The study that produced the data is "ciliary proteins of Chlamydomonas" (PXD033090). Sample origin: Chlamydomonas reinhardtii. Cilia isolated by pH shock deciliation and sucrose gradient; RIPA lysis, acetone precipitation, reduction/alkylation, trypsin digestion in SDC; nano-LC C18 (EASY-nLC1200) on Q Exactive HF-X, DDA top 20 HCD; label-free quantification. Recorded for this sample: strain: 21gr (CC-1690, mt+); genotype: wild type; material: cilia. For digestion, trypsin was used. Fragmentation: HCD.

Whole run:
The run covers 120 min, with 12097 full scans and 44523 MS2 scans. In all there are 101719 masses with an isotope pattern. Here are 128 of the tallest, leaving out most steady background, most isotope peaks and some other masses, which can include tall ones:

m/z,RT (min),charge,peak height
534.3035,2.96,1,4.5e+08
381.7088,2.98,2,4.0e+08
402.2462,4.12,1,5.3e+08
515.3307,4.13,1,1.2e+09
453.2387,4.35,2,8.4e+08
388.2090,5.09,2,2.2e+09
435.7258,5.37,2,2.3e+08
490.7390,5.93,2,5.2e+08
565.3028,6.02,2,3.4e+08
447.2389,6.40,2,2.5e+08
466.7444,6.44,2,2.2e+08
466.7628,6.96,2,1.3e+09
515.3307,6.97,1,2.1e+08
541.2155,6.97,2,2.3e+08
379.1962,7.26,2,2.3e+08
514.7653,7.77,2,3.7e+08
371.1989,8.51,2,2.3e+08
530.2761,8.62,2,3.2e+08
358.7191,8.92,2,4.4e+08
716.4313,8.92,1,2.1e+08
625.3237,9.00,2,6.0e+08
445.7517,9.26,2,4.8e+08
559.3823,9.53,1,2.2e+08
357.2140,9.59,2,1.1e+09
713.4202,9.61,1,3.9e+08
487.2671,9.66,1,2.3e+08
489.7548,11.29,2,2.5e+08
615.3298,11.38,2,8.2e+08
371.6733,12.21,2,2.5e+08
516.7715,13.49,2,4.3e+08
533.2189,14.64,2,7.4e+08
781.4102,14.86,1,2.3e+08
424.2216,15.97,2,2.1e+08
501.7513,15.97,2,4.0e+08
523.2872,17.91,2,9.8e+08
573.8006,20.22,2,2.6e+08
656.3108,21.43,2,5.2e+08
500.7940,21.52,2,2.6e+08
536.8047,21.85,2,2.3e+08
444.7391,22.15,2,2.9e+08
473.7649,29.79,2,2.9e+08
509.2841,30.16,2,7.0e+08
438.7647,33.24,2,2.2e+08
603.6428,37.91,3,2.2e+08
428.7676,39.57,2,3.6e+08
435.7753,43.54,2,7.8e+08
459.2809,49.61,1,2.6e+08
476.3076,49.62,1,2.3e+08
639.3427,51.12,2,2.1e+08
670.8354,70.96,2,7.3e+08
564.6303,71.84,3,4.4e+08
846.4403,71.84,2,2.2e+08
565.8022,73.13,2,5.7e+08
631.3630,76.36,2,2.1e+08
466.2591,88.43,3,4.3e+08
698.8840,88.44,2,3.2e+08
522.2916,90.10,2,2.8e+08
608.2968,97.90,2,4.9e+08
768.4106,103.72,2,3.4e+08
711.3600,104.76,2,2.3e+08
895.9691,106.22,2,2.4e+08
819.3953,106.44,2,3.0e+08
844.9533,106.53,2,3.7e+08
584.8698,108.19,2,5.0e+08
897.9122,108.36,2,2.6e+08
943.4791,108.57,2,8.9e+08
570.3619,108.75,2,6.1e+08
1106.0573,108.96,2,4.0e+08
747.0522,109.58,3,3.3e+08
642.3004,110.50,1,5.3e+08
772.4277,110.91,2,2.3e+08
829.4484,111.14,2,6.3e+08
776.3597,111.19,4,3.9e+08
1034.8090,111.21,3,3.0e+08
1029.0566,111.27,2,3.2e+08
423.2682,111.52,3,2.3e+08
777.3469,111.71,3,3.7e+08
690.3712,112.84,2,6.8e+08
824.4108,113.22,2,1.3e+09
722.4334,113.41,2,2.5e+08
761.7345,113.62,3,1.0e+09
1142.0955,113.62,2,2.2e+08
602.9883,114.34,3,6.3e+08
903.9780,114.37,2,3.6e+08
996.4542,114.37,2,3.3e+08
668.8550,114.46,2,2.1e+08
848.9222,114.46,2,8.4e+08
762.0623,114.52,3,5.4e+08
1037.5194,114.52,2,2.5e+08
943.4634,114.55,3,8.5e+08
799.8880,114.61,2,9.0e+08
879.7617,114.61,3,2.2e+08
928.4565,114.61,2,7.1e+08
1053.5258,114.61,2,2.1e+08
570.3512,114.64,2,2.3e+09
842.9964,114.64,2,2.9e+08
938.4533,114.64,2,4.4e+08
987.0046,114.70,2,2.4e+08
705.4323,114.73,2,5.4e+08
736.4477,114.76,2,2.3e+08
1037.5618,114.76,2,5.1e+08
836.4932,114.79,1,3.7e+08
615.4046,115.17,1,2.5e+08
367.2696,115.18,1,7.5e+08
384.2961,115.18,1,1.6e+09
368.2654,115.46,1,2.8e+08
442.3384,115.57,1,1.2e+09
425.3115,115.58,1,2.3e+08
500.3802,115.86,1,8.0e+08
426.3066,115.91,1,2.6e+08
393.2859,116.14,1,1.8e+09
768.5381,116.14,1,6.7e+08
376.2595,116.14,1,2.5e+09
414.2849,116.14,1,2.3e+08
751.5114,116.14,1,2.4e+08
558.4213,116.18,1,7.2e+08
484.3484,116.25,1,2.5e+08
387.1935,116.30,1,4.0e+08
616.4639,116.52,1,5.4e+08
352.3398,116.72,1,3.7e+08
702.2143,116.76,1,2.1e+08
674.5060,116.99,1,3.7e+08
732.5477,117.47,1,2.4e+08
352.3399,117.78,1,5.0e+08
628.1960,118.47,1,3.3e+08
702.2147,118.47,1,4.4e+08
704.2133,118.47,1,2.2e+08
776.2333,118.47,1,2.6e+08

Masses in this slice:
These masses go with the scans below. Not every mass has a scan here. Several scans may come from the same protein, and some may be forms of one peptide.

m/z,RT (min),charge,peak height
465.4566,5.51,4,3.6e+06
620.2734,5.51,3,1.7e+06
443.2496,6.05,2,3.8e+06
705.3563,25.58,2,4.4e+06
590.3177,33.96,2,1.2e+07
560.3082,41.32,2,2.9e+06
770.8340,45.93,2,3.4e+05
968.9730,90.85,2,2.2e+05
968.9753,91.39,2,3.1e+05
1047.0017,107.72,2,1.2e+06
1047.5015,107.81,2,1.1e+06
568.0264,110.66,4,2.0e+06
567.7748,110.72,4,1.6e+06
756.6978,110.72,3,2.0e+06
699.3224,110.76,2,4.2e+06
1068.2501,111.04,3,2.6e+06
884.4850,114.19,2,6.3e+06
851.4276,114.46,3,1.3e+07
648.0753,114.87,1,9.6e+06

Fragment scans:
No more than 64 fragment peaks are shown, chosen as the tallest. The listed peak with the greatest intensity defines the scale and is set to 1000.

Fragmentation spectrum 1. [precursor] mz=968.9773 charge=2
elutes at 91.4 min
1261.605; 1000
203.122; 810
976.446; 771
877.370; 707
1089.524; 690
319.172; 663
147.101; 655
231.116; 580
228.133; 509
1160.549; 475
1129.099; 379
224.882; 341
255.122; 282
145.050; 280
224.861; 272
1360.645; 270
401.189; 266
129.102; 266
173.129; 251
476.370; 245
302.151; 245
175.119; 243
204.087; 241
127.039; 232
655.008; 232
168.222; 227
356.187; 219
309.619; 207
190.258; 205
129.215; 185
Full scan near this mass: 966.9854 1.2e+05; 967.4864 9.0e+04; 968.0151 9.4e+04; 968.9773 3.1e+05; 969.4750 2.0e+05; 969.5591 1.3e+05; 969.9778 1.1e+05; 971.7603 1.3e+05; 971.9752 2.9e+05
Ions assigned: y1 +R = 175.119; y3 +SG = 319.172; y9 = 877.370; y10 +V = 976.446; y11 +L = 1089.524; y12 +A = 1160.549; y13 +T = 1261.605; b2 +MV = 231.116; b3 +A = 302.151; a2 = 203.122
Sequences that fit: {"MVASTSVTALVNGGQSDSGR": "90%"}

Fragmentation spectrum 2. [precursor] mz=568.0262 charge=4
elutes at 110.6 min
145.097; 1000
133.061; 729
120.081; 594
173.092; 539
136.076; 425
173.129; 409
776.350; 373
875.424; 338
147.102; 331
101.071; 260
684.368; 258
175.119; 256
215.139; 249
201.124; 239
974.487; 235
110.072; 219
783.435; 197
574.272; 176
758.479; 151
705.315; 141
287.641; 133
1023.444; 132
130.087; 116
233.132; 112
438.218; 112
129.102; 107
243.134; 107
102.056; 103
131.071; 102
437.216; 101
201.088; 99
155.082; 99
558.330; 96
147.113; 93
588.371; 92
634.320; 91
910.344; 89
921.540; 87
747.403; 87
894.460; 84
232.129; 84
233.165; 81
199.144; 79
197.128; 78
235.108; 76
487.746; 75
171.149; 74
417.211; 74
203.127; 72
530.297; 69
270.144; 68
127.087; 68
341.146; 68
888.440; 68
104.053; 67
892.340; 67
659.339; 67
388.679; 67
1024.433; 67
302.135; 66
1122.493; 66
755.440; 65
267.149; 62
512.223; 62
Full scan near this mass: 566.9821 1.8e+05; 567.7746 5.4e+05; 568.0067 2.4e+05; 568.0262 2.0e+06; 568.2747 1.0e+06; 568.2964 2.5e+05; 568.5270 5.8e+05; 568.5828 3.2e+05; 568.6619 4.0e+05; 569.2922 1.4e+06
Ions assigned: y1 +R = 175.119; y3 +FD = 437.216; y4 +H = 574.272; y4++ = 287.641; y5 +M = 705.315; y6 +A = 776.350; y6++ = 388.679; y7 +V = 875.424; y7++ = 438.218; y8 +V = 974.487; y8++ = 487.746; b2 +TA = 173.092; b3 +E = 302.135; b2-H2O = 155.082; a2 = 145.097; internal VV-CO = 171.149; internal VV = 199.144; internal AE = 201.088; imm. E = 102.056; imm. M = 104.053; imm. H = 110.072; imm. F = 120.081
Sequences that fit: {"TAEATSHDGPDLVVVAMHFDR selected as M+1": "90%"}

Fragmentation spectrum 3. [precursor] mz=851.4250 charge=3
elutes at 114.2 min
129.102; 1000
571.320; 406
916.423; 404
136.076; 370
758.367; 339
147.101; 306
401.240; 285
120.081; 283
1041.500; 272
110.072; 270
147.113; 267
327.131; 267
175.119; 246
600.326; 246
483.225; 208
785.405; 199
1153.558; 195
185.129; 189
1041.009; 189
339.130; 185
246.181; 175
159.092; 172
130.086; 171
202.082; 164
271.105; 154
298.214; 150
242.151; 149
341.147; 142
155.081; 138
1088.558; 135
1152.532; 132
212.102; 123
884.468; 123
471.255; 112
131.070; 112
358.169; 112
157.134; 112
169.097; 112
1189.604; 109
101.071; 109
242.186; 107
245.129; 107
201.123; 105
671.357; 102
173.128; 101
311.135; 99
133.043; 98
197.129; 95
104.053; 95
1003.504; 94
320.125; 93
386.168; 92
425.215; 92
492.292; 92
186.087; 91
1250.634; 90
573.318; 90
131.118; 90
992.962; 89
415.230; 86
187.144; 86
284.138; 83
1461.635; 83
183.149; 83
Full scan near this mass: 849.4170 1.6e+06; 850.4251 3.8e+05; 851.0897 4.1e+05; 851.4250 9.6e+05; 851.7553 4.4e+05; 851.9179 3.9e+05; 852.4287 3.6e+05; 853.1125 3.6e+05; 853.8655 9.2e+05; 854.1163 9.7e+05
Ions assigned: y1 +K = 147.113; y2 +V = 246.181; y9 = 1088.558; y18++ = 1041.009; b2 +IK = 242.186; b4 +ND = 471.255; y1-H2O = 129.102; y1-NH3 = 130.086; y5-NH3 = 600.326; internal NDP = 327.131; internal KND = 358.169; imm. F = 120.081; imm. Y = 136.076; imm. W = 159.092
Sequences that fit: {"IKNDPWGAAEYFAEADRLEEVK selected as M+1": "60%", "none of these": "40%"}

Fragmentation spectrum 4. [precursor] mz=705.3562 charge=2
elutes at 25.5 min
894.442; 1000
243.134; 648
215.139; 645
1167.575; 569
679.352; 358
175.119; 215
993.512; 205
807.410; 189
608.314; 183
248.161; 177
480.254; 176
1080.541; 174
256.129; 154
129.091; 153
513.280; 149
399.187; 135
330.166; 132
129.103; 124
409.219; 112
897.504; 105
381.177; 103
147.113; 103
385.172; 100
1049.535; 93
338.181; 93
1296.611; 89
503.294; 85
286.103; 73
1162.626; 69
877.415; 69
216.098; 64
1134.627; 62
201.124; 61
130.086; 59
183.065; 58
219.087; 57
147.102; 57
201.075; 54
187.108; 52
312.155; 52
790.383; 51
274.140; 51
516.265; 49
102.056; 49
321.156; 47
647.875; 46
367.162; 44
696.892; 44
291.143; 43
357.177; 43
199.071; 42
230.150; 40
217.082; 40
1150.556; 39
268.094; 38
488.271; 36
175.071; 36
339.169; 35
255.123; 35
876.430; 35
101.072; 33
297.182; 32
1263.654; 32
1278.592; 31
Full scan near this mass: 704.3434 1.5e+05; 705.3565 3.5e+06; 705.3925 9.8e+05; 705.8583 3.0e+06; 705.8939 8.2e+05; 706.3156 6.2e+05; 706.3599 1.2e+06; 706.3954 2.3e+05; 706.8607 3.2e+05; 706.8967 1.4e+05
Ions assigned: y1 +R = 175.119; y2 +Y = 338.181; y3 +A = 409.219; y4 +A = 480.254; y5 +Q = 608.314; y6 +A = 679.352; y7 +Q = 807.410; y8 +S = 894.442; y9 +V = 993.512; y10 +S = 1080.541; y11 +S = 1167.575; y12 +E = 1296.611; b2 +IE = 243.134; b3 +S = 330.166; b5 +SV = 516.265; y2-NH3 = 321.156; y7-NH3 = 790.383; y8-H2O = 876.430; y8-NH3 = 877.415; y11-NH3 = 1150.556; b3-H2O = 312.155; b4-H2O = 399.187; a2 = 215.139; a5 = 488.271; internal SS = 175.071; internal SV = 187.108; internal ES-H2O = 199.071; internal SQ = 216.098; internal ES = 217.082; internal SSV-H2O = 256.129; internal SSV = 274.140; imm. Q = 101.072; imm. E = 102.056
Sequences that fit: {"IESSVSQAQAAYR": "99%"}
Likely also present: DLQRPPPSTGLTK (2+, m/z 705.39): y1 = 147.113; y2 = 248.161; b3 = 357.177; b4 = 513.280; y9 = 897.504; b10 = 1049.535; b11 = 1162.626

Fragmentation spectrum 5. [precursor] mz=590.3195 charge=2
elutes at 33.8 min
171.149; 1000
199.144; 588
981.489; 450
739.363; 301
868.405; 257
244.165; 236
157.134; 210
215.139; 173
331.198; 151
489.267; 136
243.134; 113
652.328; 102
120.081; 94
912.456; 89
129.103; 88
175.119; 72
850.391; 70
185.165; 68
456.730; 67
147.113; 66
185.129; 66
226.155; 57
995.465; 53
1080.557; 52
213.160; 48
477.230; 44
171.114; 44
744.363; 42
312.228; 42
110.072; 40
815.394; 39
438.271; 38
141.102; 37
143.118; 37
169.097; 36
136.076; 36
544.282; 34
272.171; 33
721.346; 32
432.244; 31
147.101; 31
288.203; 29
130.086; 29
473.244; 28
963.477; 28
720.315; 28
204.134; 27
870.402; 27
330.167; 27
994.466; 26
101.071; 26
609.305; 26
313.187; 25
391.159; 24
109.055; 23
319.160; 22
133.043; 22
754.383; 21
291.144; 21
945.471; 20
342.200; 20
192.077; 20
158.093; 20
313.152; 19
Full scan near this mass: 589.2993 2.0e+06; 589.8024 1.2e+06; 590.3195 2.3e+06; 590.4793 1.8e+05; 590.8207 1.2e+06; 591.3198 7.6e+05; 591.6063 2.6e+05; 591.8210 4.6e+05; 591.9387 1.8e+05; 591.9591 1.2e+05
Ions assigned: y1 +K = 147.113; y2 +P = 244.165; y3 +S = 331.198; y4 +T = 432.244; y5 +G = 489.267; y6 +Y = 652.328; y7 +S = 739.363; y8 +E = 868.405; y9 +L = 981.489; y10 +V = 1080.557; b2 +VV = 199.144; b3 +L = 312.228; y1-H2O = 129.103; y1-NH3 = 130.086; y2-H2O = 226.155; y3-H2O = 313.187; y7-H2O = 721.346; y8-H2O = 850.391; y9-H2O = 963.477; a2 = 171.149; internal VL-CO = 185.165; internal VL = 213.160; internal LE-CO = 215.139; internal LE = 243.134; internal LES = 330.167; internal VLE = 342.200; imm. Y = 136.076
Sequences that fit: {"VVLESYGTSPK": "99%"}

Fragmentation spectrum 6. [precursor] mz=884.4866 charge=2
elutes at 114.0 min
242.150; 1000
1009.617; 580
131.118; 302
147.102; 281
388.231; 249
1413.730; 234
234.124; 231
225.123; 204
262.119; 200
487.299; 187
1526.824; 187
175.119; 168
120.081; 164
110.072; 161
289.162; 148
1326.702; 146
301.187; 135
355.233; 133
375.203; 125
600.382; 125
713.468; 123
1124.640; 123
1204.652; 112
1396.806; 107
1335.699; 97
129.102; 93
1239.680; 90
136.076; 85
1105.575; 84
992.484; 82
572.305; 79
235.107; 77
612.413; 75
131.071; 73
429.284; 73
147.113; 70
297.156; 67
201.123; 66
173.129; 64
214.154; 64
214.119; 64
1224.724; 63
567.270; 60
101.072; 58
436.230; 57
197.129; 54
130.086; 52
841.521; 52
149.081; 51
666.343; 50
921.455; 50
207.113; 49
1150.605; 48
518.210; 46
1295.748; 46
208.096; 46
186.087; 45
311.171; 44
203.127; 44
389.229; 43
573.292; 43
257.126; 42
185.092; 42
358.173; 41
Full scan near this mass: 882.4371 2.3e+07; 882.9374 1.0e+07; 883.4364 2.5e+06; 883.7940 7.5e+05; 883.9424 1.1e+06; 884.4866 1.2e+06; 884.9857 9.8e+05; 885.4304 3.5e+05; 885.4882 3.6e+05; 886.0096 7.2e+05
Ions assigned: y1 +R = 175.119; y2 +N = 289.162; y3 +V = 388.231; y4 +V = 487.299; y5 +L = 600.382; y6 +L = 713.468; y7 +Q = 841.521; y9 +PA = 1009.617; y10 +D = 1124.640; y11 +D = 1239.680; y12 +S = 1326.702; y13 +S = 1413.730; y14 +L = 1526.824; b2 +LQ = 242.150; b3 +L = 355.233; b2-NH3 = 225.123; a2 = 214.154; internal LS-CO = 173.129; internal LS = 201.123; internal VN = 214.119; internal PAQ = 297.156; imm. Q = 101.072
Sequences that fit: {"LQLSSDDPAQLLVVNR": "99%"}

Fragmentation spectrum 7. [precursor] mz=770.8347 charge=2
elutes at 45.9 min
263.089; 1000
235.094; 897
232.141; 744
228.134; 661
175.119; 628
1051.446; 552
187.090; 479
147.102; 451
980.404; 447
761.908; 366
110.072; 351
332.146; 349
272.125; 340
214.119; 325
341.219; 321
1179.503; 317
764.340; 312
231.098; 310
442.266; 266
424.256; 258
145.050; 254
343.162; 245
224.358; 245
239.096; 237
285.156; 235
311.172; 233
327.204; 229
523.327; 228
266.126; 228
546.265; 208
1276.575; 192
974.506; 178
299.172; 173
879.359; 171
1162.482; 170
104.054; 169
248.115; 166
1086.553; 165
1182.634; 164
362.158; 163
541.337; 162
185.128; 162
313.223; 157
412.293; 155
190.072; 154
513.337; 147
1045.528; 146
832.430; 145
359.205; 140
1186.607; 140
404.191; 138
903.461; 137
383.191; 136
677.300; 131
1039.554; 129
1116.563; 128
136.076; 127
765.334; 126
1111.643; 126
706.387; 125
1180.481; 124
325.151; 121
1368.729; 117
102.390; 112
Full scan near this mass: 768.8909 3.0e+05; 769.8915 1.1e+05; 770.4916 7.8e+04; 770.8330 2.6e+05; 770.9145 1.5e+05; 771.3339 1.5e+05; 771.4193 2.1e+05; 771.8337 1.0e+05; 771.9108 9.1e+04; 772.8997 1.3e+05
Ions assigned: y1 +R = 175.119; y2 +G = 232.141; y4 +GD = 404.191; y6 +AA = 546.265; y7 +M = 677.300; y8 +S = 764.340; y9 +D = 879.359; y10 +T = 980.404; y11 +A = 1051.446; y12 +Q = 1179.503; b2 +MM = 263.089; b3 +V = 362.158; y12-NH3 = 1162.482; a2 = 235.094; internal VQA = 299.172; imm. M = 104.054
Sequences that fit: {"MMVQATDSMAAGDGR": "99%"}

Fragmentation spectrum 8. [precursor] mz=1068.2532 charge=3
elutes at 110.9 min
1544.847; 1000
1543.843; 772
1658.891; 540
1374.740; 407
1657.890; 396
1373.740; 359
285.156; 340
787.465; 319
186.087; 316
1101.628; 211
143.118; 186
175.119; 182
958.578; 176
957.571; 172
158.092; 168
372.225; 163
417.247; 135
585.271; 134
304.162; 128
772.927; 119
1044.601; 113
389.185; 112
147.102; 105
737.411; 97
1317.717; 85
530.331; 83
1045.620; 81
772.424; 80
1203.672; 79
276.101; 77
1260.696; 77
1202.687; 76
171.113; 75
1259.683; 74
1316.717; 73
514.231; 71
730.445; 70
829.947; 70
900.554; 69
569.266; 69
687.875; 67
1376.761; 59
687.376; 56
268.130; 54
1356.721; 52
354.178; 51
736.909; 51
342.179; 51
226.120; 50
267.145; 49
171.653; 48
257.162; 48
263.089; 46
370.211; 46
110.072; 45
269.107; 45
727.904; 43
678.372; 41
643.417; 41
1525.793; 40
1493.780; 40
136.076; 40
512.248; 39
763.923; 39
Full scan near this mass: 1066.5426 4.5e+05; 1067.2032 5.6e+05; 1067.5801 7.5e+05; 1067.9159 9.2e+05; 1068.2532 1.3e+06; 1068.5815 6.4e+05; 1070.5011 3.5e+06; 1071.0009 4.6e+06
Ions assigned: -
Sequences that fit: none found

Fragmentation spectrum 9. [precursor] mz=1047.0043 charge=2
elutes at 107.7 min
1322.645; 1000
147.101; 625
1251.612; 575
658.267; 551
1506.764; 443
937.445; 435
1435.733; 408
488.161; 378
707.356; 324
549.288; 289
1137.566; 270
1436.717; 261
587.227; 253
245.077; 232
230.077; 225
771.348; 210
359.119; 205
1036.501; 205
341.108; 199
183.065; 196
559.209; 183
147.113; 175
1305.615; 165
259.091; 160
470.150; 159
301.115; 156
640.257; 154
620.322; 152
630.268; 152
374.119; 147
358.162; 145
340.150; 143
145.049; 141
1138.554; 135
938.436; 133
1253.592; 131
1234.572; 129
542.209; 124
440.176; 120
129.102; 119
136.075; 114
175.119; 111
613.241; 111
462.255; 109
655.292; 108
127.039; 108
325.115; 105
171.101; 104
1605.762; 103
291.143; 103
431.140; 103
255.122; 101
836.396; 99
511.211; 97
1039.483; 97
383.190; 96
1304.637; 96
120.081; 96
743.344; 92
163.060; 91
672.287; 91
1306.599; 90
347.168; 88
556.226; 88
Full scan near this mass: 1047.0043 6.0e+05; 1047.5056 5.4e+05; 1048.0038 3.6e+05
Ions assigned: y1 +K = 147.113; y4 +DTV = 462.255; y5 +S = 549.288; y6 +A = 620.322; y7 +S = 707.356; y8 +E = 836.396; y9 +T = 937.445; y11 +TV = 1137.566; y12 +N = 1251.612; y13 +A = 1322.645; y14 +I = 1435.733; y15 +A = 1506.764; b3 +GGD = 230.077; b4 +E = 359.119; b5 +E = 488.161; b6 +V = 587.227; b7 +A = 658.267; b8 +I = 771.348; y1-H2O = 129.102; y12-NH3 = 1234.572; y13-H2O = 1304.637; y13-NH3 = 1305.615; b4-H2O = 341.108; b5-H2O = 470.150; b7-H2O = 640.257; a7 = 630.268; internal DE = 245.077; internal EE = 259.091; internal EEV-H2O = 340.150; internal EEV = 358.162; internal DEE = 374.119; internal GDEE = 431.140
Sequences that fit: {"GGDEEVAIANTVTESASDTVK": "99%"}

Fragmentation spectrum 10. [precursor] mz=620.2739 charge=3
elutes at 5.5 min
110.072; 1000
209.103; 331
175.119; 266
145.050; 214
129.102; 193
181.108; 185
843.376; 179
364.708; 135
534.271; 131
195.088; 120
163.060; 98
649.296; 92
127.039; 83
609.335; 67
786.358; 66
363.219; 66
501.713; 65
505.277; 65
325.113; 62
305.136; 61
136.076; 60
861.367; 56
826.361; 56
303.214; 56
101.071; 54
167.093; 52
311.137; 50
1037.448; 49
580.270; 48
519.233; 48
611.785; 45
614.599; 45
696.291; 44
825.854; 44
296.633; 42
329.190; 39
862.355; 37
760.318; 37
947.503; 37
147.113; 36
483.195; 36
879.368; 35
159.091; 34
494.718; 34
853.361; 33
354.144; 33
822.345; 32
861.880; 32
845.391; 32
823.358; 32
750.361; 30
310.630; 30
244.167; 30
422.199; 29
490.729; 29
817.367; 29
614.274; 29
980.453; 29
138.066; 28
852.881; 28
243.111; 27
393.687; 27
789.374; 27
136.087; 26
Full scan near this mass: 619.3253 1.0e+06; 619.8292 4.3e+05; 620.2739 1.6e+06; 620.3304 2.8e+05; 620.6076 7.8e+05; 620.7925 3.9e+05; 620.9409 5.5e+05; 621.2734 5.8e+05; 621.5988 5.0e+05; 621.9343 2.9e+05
Ions assigned: y1 +R = 175.119; y4 +MLD = 534.271; y5 +D = 649.296; y6 +H = 786.358; y6++ = 393.687; y7 +G = 843.376; y7++ = 422.199; y8 +H = 980.453; y8++ = 490.729; y9 +G = 1037.448; y9++ = 519.233; y14++ = 825.854; y15++ +A = 861.367; b2 +HA = 209.103; b7 = 822.345; b8 +G = 879.368; y7-NH3 = 826.361; y12-NH3++ = 696.291; y13-NH3++ = 760.318; b3-H2O = 305.136; b8-NH3 = 862.355; a2 = 181.108; precursor-H2O+++ = 614.274; precursor-NH3+++ = 614.599; internal GH-CO = 167.093; internal GH = 195.088; internal NQ = 243.111; imm. Q = 101.071; imm. H = 110.072
Sequences that fit: {"HANQQQDGHGHDMLDR": "99%"}

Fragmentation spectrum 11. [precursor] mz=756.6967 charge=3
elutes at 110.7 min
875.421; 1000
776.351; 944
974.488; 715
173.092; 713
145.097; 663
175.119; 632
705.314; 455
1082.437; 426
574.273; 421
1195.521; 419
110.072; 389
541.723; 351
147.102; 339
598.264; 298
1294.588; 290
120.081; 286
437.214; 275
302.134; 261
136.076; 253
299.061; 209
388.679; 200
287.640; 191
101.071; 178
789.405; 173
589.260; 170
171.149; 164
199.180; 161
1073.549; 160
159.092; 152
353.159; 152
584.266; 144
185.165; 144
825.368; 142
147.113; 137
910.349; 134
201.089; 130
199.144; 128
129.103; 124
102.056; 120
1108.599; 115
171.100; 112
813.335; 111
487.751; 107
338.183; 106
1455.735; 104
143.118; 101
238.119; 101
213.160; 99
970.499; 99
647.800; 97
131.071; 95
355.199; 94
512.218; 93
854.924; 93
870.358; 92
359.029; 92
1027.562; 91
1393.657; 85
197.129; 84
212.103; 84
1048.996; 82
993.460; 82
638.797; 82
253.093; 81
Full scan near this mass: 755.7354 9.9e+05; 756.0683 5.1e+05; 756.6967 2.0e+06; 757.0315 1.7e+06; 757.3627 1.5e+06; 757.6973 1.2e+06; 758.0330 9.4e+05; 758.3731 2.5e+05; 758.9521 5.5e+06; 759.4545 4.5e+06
Ions assigned: y1 +R = 175.119; y3 +FD = 437.214; y4 +H = 574.273; y4++ = 287.640; y5 +M = 705.314; y5++ = 353.159; y6 +A = 776.351; y6++ = 388.679; y7 +V = 875.421; y8 +V = 974.488; y8++ = 487.751; y9 +V = 1073.549; y13 = 1455.735; b2 +TA = 173.092; b3 +E = 302.134; b8 = 813.335; b9 +G = 870.358; b11 +PD = 1082.437; b11++ = 541.723; b12 +L = 1195.521; b12++ = 598.264; b13 +V = 1294.588; b13++ = 647.800; b14 +V = 1393.657; b12-H2O++ = 589.260; b13-H2O++ = 638.797; a2 = 145.097; internal VV-CO = 171.149; internal LV-CO = 185.165; internal VV = 199.144; internal AE = 201.089; internal LV = 213.160; internal HD = 253.093; imm. E = 102.056; imm. H = 110.072; imm. F = 120.081
Sequences that fit: {"TAEATSHDGPDLVVVAMHFDR": "99%"}

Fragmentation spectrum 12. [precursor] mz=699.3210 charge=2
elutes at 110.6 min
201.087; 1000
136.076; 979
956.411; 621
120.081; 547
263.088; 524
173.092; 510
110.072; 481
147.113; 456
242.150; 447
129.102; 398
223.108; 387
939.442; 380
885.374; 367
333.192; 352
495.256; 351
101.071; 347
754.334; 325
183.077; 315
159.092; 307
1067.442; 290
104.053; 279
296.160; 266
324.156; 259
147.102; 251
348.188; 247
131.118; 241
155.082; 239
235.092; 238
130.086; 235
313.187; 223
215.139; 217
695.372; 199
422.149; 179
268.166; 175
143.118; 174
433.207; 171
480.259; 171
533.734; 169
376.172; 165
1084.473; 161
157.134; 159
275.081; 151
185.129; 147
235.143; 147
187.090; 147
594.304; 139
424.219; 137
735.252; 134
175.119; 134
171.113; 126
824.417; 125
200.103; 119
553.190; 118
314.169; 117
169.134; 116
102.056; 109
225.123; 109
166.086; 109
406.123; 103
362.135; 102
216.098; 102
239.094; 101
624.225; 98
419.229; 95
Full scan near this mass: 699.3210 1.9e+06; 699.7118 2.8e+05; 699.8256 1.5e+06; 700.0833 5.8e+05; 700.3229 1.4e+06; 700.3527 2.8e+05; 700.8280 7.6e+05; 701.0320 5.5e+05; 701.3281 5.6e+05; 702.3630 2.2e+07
Ions assigned: y1 +K = 147.113; y2 +W = 333.192; y3 +F = 480.259; y4 +N = 594.304; y5 +C[Carbamidomethyl] = 754.334; y6 +M = 885.374; y7 +A = 956.411; y8 +Q = 1084.473; b2 +EA = 201.087; b3 +L = 314.169; y1-H2O = 129.102; y1-NH3 = 130.086; y8-NH3 = 1067.442; b2-H2O = 183.077; b3-H2O = 296.160; b4-H2O = 424.219; b5-H2O = 495.256; a1 = 102.056; a2 = 173.092; internal AL-CO = 157.134; internal AL = 185.129; internal QA = 200.103; internal LQ = 242.150; internal C[Carbamidomethyl]N = 275.081; internal ALQ = 313.187; internal MC[Carbamidomethyl]N = 406.123; internal C[Carbamidomethyl]NF = 422.149; internal MC[Carbamidomethyl]NF = 553.190; imm. Q = 101.071; imm. M = 104.053; imm. F = 120.081; imm. W = 159.092
Sequences that fit: {"EALQAMC[Carbamidomethyl]NFWK": "99%"}

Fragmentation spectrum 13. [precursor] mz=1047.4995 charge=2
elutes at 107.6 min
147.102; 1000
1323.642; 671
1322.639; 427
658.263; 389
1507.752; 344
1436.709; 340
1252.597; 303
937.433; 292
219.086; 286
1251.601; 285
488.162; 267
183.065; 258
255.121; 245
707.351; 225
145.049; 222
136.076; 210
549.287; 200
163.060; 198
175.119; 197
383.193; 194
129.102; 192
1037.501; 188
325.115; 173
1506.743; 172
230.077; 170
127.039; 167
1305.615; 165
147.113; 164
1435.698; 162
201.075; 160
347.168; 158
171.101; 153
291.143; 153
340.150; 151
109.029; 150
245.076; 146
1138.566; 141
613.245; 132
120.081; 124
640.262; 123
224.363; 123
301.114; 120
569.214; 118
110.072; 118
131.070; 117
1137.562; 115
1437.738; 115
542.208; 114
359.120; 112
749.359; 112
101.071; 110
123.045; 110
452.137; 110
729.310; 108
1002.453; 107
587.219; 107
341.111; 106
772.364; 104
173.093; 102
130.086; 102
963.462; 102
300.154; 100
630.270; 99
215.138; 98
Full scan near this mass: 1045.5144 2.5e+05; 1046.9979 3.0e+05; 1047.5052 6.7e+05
Ions assigned: y1 +K = 147.113; y5 = 549.287; y7 +SA = 707.351; y9 +TE = 937.433; y11 +TV = 1137.562; y12 +N = 1251.601; y13 +A = 1322.639; y15 +AI = 1506.743; b3 +GGD = 230.077; b4 +E = 359.120; b5 +E = 488.162; b6 +V = 587.219; b7 +A = 658.263; y1-H2O = 129.102; y1-NH3 = 130.086; y13-NH3 = 1305.615; b4-H2O = 341.111; b6-H2O = 569.214; b7-H2O = 640.262; a7 = 630.270; internal EVA = 300.154; y11 13C = 1138.566; y12 13C = 1252.597; y13 13C = 1323.642; y15 13C = 1507.752
Sequences that fit: {"GGDEEVAIANTVTESASDTVK selected as M+1": "90%", "GGDEEVAIAN[Deamidated]TVTESASDTVK": "5%"}
The extra dalton could be deamidation or an isotope peak.

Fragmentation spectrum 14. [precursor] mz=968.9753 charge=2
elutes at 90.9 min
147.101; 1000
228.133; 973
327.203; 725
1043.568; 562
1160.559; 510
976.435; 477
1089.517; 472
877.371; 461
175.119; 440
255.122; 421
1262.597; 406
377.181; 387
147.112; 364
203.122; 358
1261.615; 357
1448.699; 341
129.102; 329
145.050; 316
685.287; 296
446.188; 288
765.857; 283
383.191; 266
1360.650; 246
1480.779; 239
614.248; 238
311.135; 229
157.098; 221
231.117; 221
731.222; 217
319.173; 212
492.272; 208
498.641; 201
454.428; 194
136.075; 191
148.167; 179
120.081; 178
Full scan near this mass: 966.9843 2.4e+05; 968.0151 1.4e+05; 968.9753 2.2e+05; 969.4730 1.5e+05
Same precursor as scan 1. Recurring here: that scan's b2, y1, y3, y9, y10, y11, y12 and y13.
Ions assigned: y1 +R = 175.119; y3 +SG = 319.173; y9 = 877.371; y10 +V = 976.435; y11 +L = 1089.517; y12 +A = 1160.559; y13 +T = 1261.615; b2 +MV = 231.117; a2 = 203.122; internal LVN = 327.203
Sequences that fit: {"MVASTSVTALVNGGQSDSGR": "90%"}

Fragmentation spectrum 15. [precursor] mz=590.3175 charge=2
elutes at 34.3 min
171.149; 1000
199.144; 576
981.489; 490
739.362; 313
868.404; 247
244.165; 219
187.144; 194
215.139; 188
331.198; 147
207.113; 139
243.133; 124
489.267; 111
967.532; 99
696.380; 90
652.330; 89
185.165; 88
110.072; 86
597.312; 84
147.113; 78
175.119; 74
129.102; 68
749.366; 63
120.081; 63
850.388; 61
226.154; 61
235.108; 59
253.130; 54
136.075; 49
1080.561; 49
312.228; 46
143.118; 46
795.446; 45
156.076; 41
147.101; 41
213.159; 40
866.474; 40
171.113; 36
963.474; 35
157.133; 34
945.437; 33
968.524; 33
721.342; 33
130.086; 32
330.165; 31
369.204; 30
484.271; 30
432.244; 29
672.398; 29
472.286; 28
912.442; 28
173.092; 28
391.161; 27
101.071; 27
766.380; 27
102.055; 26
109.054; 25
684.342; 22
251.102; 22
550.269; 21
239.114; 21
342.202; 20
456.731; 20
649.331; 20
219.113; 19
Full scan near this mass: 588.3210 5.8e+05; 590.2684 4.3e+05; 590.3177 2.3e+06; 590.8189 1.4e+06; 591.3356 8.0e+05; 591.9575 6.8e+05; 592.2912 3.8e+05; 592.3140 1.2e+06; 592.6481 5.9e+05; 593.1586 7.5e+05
Same precursor as scan 5. Shared peaks include scan 5's y3, y4, y5, y6, y7, y8, y9 and y10.
Ions assigned: y1 +K = 147.113; y2 +P = 244.165; y3 +S = 331.198; y4 +T = 432.244; y5 +G = 489.267; y6 +Y = 652.330; y7 +S = 739.362; y8 +E = 868.404; y9 +L = 981.489; y10 +V = 1080.561; b2 +VV = 199.144; b3 +L = 312.228; y1-H2O = 129.102; y1-NH3 = 130.086; y2-H2O = 226.154; y8-H2O = 850.388; y9-H2O = 963.474; a2 = 171.149; internal VL-CO = 185.165; internal VL = 213.159; internal LE-CO = 215.139; internal LE = 243.133; internal SY = 251.102; internal LES = 330.165; internal VLE = 342.202; imm. E = 102.055; imm. Y = 136.075
Sequences that fit: {"VVLESYGTSPK": "99%"}

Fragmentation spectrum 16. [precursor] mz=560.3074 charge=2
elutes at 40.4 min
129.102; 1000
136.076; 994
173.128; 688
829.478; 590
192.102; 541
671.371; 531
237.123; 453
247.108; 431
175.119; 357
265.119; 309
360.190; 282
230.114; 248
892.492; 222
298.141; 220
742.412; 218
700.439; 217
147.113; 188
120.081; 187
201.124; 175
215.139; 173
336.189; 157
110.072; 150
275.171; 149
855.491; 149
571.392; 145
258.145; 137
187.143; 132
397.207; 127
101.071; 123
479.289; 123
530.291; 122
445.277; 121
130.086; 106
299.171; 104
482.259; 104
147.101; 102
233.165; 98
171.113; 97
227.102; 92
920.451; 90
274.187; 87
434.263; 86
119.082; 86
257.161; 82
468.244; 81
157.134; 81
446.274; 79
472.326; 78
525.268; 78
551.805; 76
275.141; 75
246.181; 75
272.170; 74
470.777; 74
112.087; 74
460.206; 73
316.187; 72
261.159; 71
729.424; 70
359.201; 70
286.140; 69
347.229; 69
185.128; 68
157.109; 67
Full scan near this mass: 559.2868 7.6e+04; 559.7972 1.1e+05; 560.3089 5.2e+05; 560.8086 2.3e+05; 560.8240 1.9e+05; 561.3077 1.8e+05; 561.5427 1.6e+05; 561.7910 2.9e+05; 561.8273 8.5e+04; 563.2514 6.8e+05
Ions assigned: y1 +K = 147.113; y2 +Q = 275.171; y4 +AV = 445.277; y6 +PE = 671.371; y6++ = 336.189; y7 +A = 742.412; y8 +L = 855.491; b2 +YT = 265.119; y1-H2O = 129.102; y1-NH3 = 130.086; y2-H2O = 257.161; y2-NH3 = 258.145; b2-H2O = 247.108; b3-H2O = 360.190; a2 = 237.123; internal APE = 298.141; internal AVQ = 299.171; internal PEAV = 397.207; internal PEAVQ = 525.268; imm. Q = 101.071; imm. Y = 136.076
Sequences that fit: {"YTLAPEAVQK": "99%"}

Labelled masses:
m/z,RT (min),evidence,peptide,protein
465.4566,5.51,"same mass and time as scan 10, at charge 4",HANQQQDGHGHDMLDR,TmcB/TmcC TPR repeats domain-containing protein (A0A2K3E4X2)
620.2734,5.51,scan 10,HANQQQDGHGHDMLDR,TmcB/TmcC TPR repeats domain-containing protein (A0A2K3E4X2)
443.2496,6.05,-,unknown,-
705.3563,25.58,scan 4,IESSVSQAQAAYR,TmcB/TmcC TPR repeats domain-containing protein (A0A2K3E4X2)
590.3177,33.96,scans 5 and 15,VVLESYGTSPK,TmcB/TmcC TPR repeats domain-containing protein (A0A2K3E4X2)
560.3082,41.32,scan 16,YTLAPEAVQK,TmcB/TmcC TPR repeats domain-containing protein (A0A2K3E4X2)
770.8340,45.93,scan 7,MMVQATDSMAAGDGR,TmcB/TmcC TPR repeats domain-containing protein (A0A2K3E4X2)
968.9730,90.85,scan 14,MVASTSVTALVNGGQSDSGR,TmcB/TmcC TPR repeats domain-containing protein (A0A2K3E4X2)
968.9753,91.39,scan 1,MVASTSVTALVNGGQSDSGR,TmcB/TmcC TPR repeats domain-containing protein (A0A2K3E4X2)
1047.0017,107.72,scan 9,GGDEEVAIANTVTESASDTVK,TmcB/TmcC TPR repeats domain-containing protein (A0A2K3E4X2)
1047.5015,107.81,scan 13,GGDEEVAIANTVTESASDTVK selected as M+1,TmcB/TmcC TPR repeats domain-containing protein (A0A2K3E4X2)
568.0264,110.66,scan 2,TAEATSHDGPDLVVVAMHFDR selected as M+1,TmcB/TmcC TPR repeats domain-containing protein (A0A2K3E4X2)
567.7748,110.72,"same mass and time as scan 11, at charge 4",TAEATSHDGPDLVVVAMHFDR,TmcB/TmcC TPR repeats domain-containing protein (A0A2K3E4X2)
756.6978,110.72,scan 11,TAEATSHDGPDLVVVAMHFDR,TmcB/TmcC TPR repeats domain-containing protein (A0A2K3E4X2)
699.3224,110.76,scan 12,EALQAMC[Carbamidomethyl]NFWK,TmcB/TmcC TPR repeats domain-containing protein (A0A2K3E4X2)
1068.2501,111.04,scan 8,unknown,-
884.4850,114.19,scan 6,LQLSSDDPAQLLVVNR,TmcB/TmcC TPR repeats domain-containing protein (A0A2K3E4X2)
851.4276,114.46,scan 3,IKNDPWGAAEYFAEADRLEEVK selected as M+1 (uncertain),"TmcB/TmcC TPR repeats domain-containing protein (A0A2K3E4X2), if the peptide is right"
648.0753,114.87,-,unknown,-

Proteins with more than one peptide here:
- Scans 1, 2, 4, 5, 6, 7, 9, 10, 11, 12, 13, 14, 15 and 16: 10 peptides of TmcB/TmcC TPR repeats domain-containing protein (CHLRE_01g003950v5, A0A2K3E4X2). These scans cover residues 28-43, 414-423, 522-532, 551-574, 683-723, 795-809, 811-831 and 886-901 of its 2513 residues. Scan 3 may belong here too.